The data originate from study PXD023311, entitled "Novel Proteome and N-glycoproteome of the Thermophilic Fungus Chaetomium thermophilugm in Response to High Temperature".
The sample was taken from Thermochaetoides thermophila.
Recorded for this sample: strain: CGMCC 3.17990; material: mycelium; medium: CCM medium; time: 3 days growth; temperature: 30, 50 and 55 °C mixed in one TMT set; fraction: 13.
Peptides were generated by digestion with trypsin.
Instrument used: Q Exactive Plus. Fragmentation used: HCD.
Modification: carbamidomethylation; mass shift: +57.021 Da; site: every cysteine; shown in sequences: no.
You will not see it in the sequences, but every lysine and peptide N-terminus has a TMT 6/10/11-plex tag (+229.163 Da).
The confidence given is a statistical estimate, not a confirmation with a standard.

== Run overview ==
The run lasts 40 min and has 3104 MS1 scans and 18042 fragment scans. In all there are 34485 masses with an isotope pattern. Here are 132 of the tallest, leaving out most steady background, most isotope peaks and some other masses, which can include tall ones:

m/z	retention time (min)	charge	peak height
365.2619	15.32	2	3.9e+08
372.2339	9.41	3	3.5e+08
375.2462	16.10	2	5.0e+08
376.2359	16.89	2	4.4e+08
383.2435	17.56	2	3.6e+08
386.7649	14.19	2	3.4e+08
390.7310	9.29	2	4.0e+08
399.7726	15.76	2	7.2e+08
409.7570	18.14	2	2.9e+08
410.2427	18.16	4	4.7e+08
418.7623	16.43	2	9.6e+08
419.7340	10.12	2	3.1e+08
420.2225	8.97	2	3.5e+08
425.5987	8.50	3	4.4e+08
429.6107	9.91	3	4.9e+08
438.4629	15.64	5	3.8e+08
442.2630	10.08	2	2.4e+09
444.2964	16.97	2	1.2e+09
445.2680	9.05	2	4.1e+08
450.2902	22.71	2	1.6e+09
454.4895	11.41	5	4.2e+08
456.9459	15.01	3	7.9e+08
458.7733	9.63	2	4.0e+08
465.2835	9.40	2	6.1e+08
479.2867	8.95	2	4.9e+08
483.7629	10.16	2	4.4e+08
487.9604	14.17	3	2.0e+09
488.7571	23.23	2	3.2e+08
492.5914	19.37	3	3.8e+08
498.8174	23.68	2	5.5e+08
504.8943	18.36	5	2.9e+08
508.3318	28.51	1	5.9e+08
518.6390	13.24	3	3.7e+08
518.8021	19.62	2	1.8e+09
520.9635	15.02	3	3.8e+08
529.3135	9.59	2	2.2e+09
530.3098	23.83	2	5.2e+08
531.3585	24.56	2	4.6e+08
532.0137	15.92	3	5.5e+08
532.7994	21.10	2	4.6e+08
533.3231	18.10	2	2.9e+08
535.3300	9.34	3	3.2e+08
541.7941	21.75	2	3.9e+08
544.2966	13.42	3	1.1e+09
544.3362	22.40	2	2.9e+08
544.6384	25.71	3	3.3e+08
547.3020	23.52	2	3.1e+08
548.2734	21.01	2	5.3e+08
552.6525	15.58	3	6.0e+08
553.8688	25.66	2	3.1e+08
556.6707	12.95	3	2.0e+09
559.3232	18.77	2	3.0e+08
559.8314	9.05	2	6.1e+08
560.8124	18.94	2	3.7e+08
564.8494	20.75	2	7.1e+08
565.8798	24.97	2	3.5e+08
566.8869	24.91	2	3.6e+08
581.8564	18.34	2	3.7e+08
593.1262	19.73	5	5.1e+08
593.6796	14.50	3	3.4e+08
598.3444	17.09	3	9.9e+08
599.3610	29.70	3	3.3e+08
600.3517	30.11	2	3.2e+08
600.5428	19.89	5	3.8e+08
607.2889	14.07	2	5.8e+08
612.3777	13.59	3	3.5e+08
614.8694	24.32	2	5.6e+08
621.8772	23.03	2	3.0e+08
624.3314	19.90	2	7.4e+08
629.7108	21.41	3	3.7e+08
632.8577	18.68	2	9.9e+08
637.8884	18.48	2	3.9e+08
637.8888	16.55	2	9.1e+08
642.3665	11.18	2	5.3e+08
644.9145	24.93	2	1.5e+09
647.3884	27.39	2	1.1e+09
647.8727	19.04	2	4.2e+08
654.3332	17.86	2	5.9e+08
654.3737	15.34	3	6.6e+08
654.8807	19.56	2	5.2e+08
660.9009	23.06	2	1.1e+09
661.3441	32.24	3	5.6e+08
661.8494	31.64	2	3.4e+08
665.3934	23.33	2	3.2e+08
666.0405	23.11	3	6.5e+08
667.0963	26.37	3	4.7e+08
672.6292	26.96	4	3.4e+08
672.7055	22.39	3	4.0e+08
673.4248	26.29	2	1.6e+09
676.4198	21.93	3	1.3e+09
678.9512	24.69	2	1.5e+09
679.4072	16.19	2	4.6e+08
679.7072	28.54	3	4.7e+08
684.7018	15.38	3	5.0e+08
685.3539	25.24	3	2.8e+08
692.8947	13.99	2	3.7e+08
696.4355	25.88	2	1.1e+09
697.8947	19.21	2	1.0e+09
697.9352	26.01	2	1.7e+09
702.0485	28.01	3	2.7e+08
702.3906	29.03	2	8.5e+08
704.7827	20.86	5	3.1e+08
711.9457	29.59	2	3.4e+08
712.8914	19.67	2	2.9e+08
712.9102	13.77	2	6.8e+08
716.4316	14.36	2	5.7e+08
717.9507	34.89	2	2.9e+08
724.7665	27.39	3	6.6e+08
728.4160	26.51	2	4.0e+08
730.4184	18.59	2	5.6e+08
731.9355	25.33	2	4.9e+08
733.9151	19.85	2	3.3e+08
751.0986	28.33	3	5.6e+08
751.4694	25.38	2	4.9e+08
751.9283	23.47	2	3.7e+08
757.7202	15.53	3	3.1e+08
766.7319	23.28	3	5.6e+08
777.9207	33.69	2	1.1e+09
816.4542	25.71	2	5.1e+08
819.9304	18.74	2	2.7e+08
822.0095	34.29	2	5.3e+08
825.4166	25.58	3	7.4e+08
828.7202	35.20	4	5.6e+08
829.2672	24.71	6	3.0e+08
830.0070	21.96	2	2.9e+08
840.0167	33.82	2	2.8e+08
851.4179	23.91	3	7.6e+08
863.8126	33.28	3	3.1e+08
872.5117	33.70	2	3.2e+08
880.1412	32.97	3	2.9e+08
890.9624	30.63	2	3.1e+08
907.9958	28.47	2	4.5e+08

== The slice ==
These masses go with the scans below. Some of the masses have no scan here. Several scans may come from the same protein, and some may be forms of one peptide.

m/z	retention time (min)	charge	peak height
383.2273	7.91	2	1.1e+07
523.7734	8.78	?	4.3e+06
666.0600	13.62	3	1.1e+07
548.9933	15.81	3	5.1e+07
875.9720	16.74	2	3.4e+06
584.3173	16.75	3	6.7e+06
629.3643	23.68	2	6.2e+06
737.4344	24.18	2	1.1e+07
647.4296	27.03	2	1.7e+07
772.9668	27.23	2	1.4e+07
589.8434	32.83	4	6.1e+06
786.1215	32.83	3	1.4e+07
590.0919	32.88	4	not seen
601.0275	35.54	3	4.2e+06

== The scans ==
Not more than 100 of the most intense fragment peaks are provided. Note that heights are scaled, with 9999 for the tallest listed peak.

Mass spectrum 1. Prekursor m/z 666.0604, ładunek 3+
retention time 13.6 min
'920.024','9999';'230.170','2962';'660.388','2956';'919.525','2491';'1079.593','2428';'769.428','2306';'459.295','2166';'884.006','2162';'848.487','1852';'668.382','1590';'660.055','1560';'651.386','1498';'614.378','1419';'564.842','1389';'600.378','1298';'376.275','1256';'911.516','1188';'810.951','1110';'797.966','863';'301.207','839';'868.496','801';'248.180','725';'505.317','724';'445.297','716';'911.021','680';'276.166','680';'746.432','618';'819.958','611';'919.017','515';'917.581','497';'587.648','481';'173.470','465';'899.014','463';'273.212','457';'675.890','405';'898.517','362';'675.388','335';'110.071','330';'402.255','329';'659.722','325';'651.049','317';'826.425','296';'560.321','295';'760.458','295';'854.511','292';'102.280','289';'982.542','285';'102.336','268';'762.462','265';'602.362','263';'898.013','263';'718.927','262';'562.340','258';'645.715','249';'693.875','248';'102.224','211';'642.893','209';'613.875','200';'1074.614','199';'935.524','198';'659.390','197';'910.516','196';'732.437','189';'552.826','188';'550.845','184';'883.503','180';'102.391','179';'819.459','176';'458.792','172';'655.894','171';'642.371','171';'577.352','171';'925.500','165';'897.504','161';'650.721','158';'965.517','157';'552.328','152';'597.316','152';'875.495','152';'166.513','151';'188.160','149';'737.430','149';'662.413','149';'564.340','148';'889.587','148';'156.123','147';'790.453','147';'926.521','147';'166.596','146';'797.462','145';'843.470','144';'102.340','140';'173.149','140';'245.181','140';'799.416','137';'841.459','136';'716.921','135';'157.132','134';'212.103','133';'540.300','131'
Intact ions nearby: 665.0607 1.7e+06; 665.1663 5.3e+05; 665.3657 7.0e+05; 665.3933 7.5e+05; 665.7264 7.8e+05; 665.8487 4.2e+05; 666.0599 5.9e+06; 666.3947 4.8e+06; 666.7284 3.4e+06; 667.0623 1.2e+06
Ranked matches:
* ATGTKPNVTYEK: very strong
Peak assignments: 212.103 internal PN; 230.170 whole tag; 273.212 a1; 301.207 b1; 376.275 y1; 402.255 b2; 459.295 b5^2; 505.317 y2; 540.300 y7^2; 560.321 b4; 564.842 b7^2; 614.378 b8^2; 655.894 b9-H2O^2; 660.055 prec-H2O^3; 660.388 prec-NH3^3; 668.382 y3; 718.927 y8^2; 737.430 b10-H2O^2; 746.432 b10^2; 769.428 y4; 797.966 y10^2; 810.951 b11^2; 848.487 y11^2; 868.496 y5; 889.587 a5; 917.581 b5; 965.517 y6-NH3; 982.542 y6; 1079.593 y7

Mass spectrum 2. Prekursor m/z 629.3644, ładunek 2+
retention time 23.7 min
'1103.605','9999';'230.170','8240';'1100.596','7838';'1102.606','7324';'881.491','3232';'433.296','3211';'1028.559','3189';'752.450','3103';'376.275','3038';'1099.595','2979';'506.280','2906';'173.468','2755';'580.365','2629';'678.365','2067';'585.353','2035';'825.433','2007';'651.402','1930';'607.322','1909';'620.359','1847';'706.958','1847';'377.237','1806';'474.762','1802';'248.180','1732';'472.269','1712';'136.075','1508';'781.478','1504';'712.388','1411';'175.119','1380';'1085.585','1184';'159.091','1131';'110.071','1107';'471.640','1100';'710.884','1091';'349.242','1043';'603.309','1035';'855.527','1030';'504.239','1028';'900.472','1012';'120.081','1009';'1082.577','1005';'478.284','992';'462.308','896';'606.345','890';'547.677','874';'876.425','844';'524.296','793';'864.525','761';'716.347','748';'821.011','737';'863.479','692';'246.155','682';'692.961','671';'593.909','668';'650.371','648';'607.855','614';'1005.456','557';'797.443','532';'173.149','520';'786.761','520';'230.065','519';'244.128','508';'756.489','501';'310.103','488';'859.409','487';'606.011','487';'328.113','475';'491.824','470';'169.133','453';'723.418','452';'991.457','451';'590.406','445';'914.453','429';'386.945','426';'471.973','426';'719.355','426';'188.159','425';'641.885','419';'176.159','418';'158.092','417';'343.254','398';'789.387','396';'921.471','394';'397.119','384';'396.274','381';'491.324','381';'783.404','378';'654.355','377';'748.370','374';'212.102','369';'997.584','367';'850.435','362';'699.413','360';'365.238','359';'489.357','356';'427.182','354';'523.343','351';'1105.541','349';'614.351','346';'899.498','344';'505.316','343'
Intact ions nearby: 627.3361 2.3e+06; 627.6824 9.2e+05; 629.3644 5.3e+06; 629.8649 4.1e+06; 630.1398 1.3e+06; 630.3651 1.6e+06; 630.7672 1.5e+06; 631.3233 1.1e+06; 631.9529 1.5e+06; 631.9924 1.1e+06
Ranked matches:
* FETAFGK: very strong
Peak assignments: 120.081 imm. F; 230.170 whole tag; 349.242 a1; 376.275 y1; 377.237 b1; 433.296 y2; 478.284 a2; 506.280 b2; 580.365 y3; 607.322 b3; 620.359 prec-H2O^2; 650.371 a4; 651.402 y4; 678.365 b4; 752.450 y5; 797.443 a5; 825.433 b5; 863.479 y6-H2O; 881.491 y6

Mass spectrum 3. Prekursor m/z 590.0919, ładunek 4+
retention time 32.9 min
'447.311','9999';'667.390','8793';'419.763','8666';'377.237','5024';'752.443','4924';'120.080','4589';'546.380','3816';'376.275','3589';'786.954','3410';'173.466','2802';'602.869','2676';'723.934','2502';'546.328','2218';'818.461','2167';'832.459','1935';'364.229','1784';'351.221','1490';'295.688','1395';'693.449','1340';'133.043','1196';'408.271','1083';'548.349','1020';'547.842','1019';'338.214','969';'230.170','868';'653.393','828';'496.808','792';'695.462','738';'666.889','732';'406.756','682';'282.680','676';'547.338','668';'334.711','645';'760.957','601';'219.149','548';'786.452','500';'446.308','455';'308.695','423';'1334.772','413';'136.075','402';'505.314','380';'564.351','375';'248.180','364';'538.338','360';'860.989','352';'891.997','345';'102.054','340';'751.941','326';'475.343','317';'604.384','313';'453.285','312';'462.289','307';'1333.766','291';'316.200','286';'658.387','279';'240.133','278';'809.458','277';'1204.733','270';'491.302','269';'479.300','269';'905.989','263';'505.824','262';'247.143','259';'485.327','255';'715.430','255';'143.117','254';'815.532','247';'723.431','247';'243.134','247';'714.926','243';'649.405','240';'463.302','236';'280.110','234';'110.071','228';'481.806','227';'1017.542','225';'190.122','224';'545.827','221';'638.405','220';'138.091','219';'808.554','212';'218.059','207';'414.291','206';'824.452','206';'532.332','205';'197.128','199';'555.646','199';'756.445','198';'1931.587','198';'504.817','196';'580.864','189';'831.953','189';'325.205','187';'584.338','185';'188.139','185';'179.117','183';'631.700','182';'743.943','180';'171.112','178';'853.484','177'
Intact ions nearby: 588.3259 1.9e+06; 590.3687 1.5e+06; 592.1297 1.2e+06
Ranked matches:
* KLDFELELGCFVAK as its M+1 isotope: very strong
Peak assignments: 102.054 imm. E; 120.080 imm. F; 133.043 imm. C(cam); 143.117 internal LG-CO; 171.112 internal LG; 218.059 internal GC; 219.149 internal FV-CO; 230.170 whole tag; 243.134 internal EL; 247.143 internal FV; 376.275 y1; 408.271 b3^2; 447.311 y2; 481.806 b4^2; 546.328 b5^2; 546.380 y3; 602.869 b6^2; 658.387 b7-H2O^2; 667.390 b7^2; 693.449 y4; 714.926 b8-H2O^2; 715.430 b8-H2O^2+i; 723.934 b8^2; 752.443 b9^2; 815.532 b3; 832.459 b10^2; 853.484 y5; 905.989 b11^2; 1204.733 b6; 1333.766 b7; 1334.772 b7+i

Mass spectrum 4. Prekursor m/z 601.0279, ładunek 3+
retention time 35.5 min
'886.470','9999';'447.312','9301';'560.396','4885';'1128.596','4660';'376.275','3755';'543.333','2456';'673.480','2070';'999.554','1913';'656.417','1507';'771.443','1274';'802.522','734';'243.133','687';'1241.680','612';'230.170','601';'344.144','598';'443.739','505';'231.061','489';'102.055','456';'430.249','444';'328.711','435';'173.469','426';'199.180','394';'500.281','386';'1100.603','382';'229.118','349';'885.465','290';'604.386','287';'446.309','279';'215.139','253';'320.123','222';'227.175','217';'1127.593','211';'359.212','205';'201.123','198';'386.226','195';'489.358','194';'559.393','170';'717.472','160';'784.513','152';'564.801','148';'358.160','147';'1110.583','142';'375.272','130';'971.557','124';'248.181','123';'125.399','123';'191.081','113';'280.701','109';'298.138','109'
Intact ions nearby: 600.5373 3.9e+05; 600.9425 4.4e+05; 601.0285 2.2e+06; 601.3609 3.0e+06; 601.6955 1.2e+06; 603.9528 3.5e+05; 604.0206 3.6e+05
Ranked matches:
* EALLDDLELLAK: very strong
Peak assignments: 102.055 imm. E; 199.180 internal LL-CO; 201.123 internal LD-CO; 215.139 internal LE-CO; 227.175 internal LL; 229.118 internal LD; 230.170 whole tag; 231.061 internal DD; 243.133 internal LE; 280.701 y3^2; 344.144 internal LDD; 358.160 internal DLE; 359.212 b1; 376.275 y1; 430.249 b2; 447.312 y2; 543.333 b3; 560.396 y3; 656.417 b4; 673.480 y4; 771.443 b5; 784.513 y5-H2O; 802.522 y5; 886.470 b6; 971.557 a7; 999.554 b7; 1100.603 a8; 1110.583 b8-H2O; 1128.596 b8; 1241.680 b9

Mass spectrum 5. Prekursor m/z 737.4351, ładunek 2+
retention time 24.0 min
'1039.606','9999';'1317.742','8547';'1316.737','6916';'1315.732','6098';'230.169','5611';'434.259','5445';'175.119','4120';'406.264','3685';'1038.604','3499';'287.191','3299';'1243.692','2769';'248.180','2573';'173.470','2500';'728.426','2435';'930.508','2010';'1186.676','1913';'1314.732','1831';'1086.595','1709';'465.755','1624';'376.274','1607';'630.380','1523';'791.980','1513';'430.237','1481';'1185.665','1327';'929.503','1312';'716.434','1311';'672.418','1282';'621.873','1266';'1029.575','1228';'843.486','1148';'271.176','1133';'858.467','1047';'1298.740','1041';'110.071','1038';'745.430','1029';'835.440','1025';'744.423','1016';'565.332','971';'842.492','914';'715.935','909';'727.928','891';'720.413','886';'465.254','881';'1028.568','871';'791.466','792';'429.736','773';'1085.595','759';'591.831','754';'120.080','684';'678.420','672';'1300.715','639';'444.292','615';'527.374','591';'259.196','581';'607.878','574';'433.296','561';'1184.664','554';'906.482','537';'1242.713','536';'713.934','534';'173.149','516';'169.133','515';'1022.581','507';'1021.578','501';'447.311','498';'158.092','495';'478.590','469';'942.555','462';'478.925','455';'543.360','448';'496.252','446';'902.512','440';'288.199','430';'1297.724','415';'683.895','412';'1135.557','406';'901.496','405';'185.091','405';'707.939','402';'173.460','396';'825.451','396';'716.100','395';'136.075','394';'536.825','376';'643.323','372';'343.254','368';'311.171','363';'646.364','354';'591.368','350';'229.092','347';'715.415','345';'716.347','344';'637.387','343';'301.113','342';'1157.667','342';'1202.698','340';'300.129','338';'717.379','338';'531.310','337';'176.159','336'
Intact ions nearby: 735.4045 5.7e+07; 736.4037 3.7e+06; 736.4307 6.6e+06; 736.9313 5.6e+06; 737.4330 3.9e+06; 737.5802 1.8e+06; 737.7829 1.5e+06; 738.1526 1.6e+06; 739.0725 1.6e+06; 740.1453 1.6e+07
Ranked matches:
* GFPVNNAVGVLR as its M+2 isotope: very strong
Peak assignments: 120.080 imm. F; 158.092 y1-NH3; 175.119 y1; 230.169 whole tag; 259.196 a1; 271.176 y2-NH3; 287.191 b1; 288.199 y2; 300.129 internal NNA; 311.171 internal PVN; 406.264 a2; 434.259 b2; 444.292 y4; 496.252 internal PVNNA; 531.310 b3; 543.360 y5; 630.380 b4; 744.423 b5; 745.430 b5+i; 825.451 y8-NH3; 858.467 b6; 929.503 b7; 930.508 b7+i; 1021.578 y10-NH3; 1022.581 y10-NH3+i; 1028.568 b8; 1029.575 b8+i; 1038.604 y10; 1039.606 y10+i; 1085.595 b9; 1086.595 b9+i; 1184.664 b10; 1185.665 y11; 1186.676 y11+i

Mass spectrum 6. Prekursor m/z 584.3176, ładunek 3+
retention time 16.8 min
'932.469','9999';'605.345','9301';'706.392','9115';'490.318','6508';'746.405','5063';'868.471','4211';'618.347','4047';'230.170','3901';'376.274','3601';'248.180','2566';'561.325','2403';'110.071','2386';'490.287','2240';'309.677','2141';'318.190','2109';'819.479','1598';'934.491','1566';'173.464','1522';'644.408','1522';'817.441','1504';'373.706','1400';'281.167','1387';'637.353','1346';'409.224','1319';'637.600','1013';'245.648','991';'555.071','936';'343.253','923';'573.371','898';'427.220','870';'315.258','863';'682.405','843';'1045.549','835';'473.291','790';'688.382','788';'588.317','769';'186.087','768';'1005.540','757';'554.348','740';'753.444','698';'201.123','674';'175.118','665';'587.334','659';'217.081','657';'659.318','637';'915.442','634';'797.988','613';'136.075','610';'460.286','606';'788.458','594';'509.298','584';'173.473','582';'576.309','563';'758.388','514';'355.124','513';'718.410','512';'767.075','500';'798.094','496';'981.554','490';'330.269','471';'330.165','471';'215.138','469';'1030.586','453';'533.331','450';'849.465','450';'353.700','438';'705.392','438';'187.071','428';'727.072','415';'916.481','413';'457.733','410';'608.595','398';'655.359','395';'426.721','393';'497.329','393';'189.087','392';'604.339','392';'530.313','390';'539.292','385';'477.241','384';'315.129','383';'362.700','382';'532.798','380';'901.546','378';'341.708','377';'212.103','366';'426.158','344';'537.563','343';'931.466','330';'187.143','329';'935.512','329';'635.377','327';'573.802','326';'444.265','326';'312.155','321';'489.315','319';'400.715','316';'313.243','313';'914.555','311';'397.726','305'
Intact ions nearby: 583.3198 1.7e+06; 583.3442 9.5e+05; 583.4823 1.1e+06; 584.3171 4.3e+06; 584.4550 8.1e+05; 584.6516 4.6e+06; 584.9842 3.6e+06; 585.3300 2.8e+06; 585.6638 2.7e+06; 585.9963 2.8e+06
Ranked matches:
* IM[Oxidation]AGQADLTDNK: very strong
Peak assignments: 186.087 internal GQ; 187.071 internal AD; 187.143 internal LT-CO; 189.087 internal TD-CO; 215.138 internal LT; 217.081 internal TD; 230.170 whole tag; 312.155 internal DLT-H2O; 315.129 internal QAD; 315.258 a1; 330.165 internal DLT; 343.253 b1; 353.700 y4^2; 376.274 y1; 473.291 y2-NH3; 490.287 b2; 490.318 y2; 497.329 b3-CH4SO; 533.331 a3; 554.348 b4-CH4SO; 561.325 b3; 587.334 y3-H2O; 588.317 y3-NH3; 605.345 y3; 618.347 b4; 682.405 b5-CH4SO; 688.382 y4-H2O; 706.392 y4; 718.410 a5; 746.405 b5; 753.444 b6-CH4SO; 817.441 b6; 819.479 y5; 868.471 b7-CH4SO; 915.442 b7-NH3; 932.469 b7; 981.554 b8-CH4SO; 1005.540 y7; 1045.549 b8

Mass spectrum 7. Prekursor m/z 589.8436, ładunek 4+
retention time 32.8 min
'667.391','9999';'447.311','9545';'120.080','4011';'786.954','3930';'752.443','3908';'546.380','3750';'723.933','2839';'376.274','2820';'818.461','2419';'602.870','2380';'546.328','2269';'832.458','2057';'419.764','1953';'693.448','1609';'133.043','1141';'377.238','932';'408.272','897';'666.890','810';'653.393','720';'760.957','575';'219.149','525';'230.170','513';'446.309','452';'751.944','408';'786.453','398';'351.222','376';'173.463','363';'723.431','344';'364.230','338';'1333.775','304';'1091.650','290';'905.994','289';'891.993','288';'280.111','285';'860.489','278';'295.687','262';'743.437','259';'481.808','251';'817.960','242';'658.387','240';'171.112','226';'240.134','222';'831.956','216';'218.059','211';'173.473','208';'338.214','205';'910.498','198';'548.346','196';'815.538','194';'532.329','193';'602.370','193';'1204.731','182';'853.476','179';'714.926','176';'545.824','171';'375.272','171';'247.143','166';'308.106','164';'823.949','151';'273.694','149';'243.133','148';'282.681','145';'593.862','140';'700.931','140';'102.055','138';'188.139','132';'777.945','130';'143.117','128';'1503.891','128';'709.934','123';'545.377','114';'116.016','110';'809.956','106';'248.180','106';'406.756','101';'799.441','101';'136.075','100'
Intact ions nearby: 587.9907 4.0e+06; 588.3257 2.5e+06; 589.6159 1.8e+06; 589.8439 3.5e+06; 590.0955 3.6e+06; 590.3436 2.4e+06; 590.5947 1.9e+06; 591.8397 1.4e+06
Ranked matches:
* KLDFELELGCFVAK: very strong
Peak assignments: 102.055 imm. E; 120.080 imm. F; 133.043 imm. C(cam); 143.117 internal LG-CO; 171.112 internal LG; 218.059 internal GC; 219.149 internal FV-CO; 230.170 whole tag; 243.133 internal EL; 247.143 internal FV; 273.694 y3^2; 280.111 internal CF-CO; 308.106 internal CF; 376.274 y1; 408.272 b3^2; 447.311 y2; 481.808 b4^2; 546.328 b5^2; 546.380 y3; 593.862 b6-H2O^2; 602.870 b6^2; 658.387 b7-H2O^2; 667.391 b7^2; 693.448 y4; 714.926 b8-H2O^2; 723.933 b8^2; 743.437 b9-H2O^2; 752.443 b9^2; 815.538 b3; 823.949 b10-NH3^2; 832.458 b10^2; 853.476 y5; 905.994 b11^2; 910.498 y6; 1091.650 b5; 1204.731 b6; 1333.775 b7; 1503.891 b9

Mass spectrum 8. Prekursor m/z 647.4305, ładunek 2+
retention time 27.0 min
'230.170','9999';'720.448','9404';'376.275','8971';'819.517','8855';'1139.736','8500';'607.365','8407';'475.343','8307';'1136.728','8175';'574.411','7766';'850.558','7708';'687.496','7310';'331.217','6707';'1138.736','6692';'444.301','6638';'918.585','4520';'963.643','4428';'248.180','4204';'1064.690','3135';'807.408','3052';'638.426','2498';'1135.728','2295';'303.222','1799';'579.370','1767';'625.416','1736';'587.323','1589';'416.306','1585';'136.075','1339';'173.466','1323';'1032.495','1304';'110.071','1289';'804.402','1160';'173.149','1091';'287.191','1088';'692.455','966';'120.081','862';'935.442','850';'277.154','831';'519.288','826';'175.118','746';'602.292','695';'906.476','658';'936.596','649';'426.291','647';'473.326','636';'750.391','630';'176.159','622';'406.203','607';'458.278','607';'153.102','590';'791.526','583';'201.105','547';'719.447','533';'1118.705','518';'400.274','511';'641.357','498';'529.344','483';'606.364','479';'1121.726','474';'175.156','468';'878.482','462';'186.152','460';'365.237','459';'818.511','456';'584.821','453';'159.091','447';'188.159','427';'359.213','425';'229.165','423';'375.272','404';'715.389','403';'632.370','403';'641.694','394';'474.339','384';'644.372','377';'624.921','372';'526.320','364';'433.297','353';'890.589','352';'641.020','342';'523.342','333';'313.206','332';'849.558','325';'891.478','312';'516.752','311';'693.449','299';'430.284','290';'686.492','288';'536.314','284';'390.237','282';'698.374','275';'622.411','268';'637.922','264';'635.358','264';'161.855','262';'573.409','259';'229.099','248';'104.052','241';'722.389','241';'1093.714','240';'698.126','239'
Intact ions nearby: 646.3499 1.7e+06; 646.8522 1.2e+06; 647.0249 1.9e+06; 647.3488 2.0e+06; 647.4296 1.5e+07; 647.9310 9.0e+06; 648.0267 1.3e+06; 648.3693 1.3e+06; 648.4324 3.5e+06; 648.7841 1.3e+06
Ranked matches:
* TLYLVVK: very strong
Peak assignments: 136.075 imm. Y; 230.170 whole tag; 277.154 internal LY; 303.222 a1; 331.217 b1; 376.275 y1; 390.237 internal LYL; 416.306 a2; 426.291 b2-H2O; 444.301 b2; 475.343 y2; 574.411 y3; 579.370 a3; 607.365 b3; 638.426 prec-H2O^2; 687.496 y4; 692.455 a4; 720.448 b4; 791.526 a5; 819.517 b5; 850.558 y5; 890.589 a6; 918.585 b6; 963.643 y6

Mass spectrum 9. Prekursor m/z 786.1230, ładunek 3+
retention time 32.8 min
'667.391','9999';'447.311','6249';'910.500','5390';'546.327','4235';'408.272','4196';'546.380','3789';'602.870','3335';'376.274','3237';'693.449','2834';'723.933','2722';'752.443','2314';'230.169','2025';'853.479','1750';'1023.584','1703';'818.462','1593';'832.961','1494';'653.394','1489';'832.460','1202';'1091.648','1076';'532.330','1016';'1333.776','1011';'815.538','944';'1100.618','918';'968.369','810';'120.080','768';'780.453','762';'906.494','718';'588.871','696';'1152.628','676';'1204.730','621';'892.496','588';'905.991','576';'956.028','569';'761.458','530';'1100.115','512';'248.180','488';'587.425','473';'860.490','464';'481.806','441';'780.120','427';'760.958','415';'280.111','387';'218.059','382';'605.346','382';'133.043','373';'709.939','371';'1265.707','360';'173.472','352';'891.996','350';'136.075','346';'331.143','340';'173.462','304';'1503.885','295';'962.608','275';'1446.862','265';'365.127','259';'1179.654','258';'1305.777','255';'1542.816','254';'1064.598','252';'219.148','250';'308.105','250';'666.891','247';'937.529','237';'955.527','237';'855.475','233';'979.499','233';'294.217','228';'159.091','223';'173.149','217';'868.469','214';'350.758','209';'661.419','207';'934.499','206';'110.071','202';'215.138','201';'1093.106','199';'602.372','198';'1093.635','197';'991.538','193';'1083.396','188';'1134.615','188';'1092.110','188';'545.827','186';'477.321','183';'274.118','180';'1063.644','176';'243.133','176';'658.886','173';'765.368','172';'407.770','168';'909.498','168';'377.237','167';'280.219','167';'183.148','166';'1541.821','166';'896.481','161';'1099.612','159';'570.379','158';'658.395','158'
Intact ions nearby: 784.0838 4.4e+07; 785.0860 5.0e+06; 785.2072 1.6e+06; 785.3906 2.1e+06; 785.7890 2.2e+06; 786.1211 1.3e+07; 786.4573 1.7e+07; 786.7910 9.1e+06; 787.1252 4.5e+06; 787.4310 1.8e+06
The same neutral mass as scan 7, in a different charge state and at about the same time. Shared peaks include that scan's b10^2, b11^2, y1, y2, y3, y4, y5 and y6.
Ranked matches:
* KLDFELELGCFVAK: very strong
Peak assignments: 120.080 imm. F; 133.043 imm. C(cam); 215.138 internal EL-CO; 218.059 internal GC; 230.169 whole tag; 243.133 internal EL; 280.111 internal CF-CO; 294.217 b1^2; 308.105 internal CF; 331.143 internal LGC; 350.758 b2^2; 365.127 internal GCF; 376.274 y1; 408.272 b3^2; 447.311 y2; 481.806 b4^2; 546.327 b5^2; 546.380 y3; 587.425 b1; 602.870 b6^2; 667.391 b7^2; 693.449 y4; 723.933 b8^2; 752.443 b9^2; 780.120 prec-H2O^3; 780.453 prec-NH3^3; 815.538 b3; 832.460 b10^2; 832.961 b10^2+i; 853.479 y5; 905.991 b11^2; 906.494 b11^2+i; 910.500 y6; 955.527 b12^2; 962.608 b4; 1023.584 y7; 1091.648 b5; 1134.615 y8-H2O; 1152.628 y8; 1204.730 b6; 1265.707 y9; 1305.777 a7; 1333.776 b7; 1446.862 b8; 1503.885 b9; 1541.821 y11; 1542.816 y11+i

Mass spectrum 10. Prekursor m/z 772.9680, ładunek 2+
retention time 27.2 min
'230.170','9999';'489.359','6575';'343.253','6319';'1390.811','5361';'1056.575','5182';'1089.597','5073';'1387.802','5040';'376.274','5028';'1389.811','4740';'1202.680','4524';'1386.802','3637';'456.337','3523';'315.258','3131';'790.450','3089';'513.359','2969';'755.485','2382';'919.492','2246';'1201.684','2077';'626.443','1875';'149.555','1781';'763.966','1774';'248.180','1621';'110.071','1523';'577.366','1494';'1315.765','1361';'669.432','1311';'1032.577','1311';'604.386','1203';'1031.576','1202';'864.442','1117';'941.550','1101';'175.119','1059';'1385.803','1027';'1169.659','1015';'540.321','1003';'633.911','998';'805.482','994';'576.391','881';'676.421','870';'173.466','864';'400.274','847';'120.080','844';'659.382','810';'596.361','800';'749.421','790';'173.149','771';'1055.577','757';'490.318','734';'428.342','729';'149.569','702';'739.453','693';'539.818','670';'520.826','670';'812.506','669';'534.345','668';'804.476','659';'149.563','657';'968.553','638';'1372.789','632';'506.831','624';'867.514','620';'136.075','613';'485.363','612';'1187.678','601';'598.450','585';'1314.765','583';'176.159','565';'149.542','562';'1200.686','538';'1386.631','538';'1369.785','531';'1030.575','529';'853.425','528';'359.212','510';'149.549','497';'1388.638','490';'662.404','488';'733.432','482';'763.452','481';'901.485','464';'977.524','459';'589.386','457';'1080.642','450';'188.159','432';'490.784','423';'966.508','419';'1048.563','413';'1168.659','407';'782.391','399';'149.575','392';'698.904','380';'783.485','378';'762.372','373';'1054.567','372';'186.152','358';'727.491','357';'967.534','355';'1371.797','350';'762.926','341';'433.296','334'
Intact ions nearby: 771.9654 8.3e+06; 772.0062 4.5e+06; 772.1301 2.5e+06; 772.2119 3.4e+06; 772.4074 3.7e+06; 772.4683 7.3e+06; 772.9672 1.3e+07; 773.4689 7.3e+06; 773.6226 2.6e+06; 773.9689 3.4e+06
Ranked matches:
* LIGLEGEDLK: very strong
Peak assignments: 230.170 whole tag; 315.258 a1; 343.253 b1; 376.274 y1; 428.342 a2; 456.337 b2; 485.363 a3; 489.359 y2; 513.359 b3; 598.450 a4; 604.386 y3; 626.443 b4; 727.491 a5; 733.432 y4; 755.485 b5; 763.966 prec-H2O^2; 790.450 y5; 812.506 b6; 901.485 y6-H2O; 919.492 y6; 941.550 b7; 1032.577 y7; 1056.575 b8; 1089.597 y8; 1169.659 b9; 1202.680 y9
Probably mixed in: EFFEALSSNDR (2+, m/z 772.38): 175.119 y1; 762.372 y7; 782.391 b4; 853.425 b5; 966.508 b6

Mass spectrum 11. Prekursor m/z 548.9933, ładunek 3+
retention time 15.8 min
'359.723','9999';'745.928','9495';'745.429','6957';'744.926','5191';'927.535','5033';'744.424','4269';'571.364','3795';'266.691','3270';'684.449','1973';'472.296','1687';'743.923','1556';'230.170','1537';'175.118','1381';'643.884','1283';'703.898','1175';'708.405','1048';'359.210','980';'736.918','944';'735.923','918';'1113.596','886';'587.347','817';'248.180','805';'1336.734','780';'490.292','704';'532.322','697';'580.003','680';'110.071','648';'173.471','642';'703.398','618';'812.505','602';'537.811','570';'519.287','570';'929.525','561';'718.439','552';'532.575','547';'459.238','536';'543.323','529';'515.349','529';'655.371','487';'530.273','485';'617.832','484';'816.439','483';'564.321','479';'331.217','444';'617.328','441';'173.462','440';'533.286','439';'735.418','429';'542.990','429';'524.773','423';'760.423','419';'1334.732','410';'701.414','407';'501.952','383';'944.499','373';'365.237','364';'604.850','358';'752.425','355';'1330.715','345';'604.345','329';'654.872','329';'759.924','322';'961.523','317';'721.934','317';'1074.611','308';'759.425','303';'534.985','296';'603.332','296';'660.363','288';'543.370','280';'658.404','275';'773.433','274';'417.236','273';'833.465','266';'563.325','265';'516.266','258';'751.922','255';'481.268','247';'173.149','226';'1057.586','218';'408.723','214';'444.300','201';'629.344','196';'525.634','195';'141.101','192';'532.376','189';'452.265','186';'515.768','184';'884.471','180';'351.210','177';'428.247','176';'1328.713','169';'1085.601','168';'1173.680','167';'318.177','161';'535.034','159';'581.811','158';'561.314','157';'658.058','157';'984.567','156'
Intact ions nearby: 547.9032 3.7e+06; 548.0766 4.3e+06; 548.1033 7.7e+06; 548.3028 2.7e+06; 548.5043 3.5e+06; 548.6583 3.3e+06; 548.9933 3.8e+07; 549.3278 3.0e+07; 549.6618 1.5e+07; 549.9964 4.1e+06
Ranked matches:
* ELVLQDGEKR: very strong
Peak assignments: 175.118 y1; 230.170 whole tag; 266.691 y2^2; 331.217 y3^2; 351.210 y4-NH3^2; 359.210 b1; 359.723 y4^2; 408.723 y5-NH3^2; 417.236 y5^2; 444.300 a2; 472.296 b2; 481.268 y6^2; 515.349 y2-NH3; 532.376 y2; 537.811 y7^2; 542.990 prec-H2O^3; 543.323 prec-NH3^3; 543.370 a3; 571.364 b3; 587.347 y8^2; 643.884 y9^2; 684.449 b4; 701.414 y4-NH3; 718.439 y4; 735.923 b9^2; 812.505 b5; 816.439 y5-NH3; 833.465 y5; 927.535 b6; 944.499 y6-NH3; 961.523 y6; 1057.586 y7-NH3; 1074.611 y7; 1085.601 a8; 1113.596 b8; 1173.680 y8

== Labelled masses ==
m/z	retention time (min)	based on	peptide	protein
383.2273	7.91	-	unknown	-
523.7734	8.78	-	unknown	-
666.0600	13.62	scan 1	ATGTKPNVTYEK	leucine--tRNA ligase (G0SGU5)
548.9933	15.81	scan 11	ELVLQDGEKR	Fumarylacetoacetase (G0S971)
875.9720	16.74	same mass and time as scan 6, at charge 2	IM[Oxidation]AGQADLTDNK	Large ribosomal subunit protein mL46 (G0S6B2)
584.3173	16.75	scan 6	IM[Oxidation]AGQADLTDNK	Large ribosomal subunit protein mL46 (G0S6B2)
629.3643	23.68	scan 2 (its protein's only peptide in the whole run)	FETAFGK	Calcineurin-like phosphoesterase domain-containing protein (G0SI65) (rests on one peptide)
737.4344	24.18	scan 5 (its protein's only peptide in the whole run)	GFPVNNAVGVLR as its M+2 isotope	Coatomer subunit delta (G0S6I4) (rests on one peptide)
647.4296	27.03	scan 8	TLYLVVK	Large ribosomal subunit protein mL46 (G0S6B2)
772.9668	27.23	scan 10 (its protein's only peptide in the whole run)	LIGLEGEDLK	NmrA-like domain-containing protein (G0S2R5) (rests on one peptide)
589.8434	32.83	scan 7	KLDFELELGCFVAK	Fumarylacetoacetase (G0S971)
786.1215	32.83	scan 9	KLDFELELGCFVAK	Fumarylacetoacetase (G0S971)
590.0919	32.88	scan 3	KLDFELELGCFVAK as its M+1 isotope	Fumarylacetoacetase (G0S971)
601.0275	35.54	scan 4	EALLDDLELLAK	leucine--tRNA ligase (G0SGU5)

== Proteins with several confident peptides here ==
- Scans 1 and 4: 2 peptides of leucine--tRNA ligase (CTHT_0067600, G0SGU5, Chaetomium thermophilum). These scans cover residues 241-252 and 666-677 of its 941 residues.
- Scans 3, 7, 9 and 11: 2 peptides of Fumarylacetoacetase (CTHT_0044780, G0S971, Chaetomium thermophilum). These scans cover residues 210-223 and 393-402 of its 440 residues.
- Scans 6 and 8: 2 peptides of Large ribosomal subunit protein mL46 (CTHT_0026130, G0S6B2, Chaetomium thermophilum). These scans cover residues 256-262 and 344-355 of its 388 residues.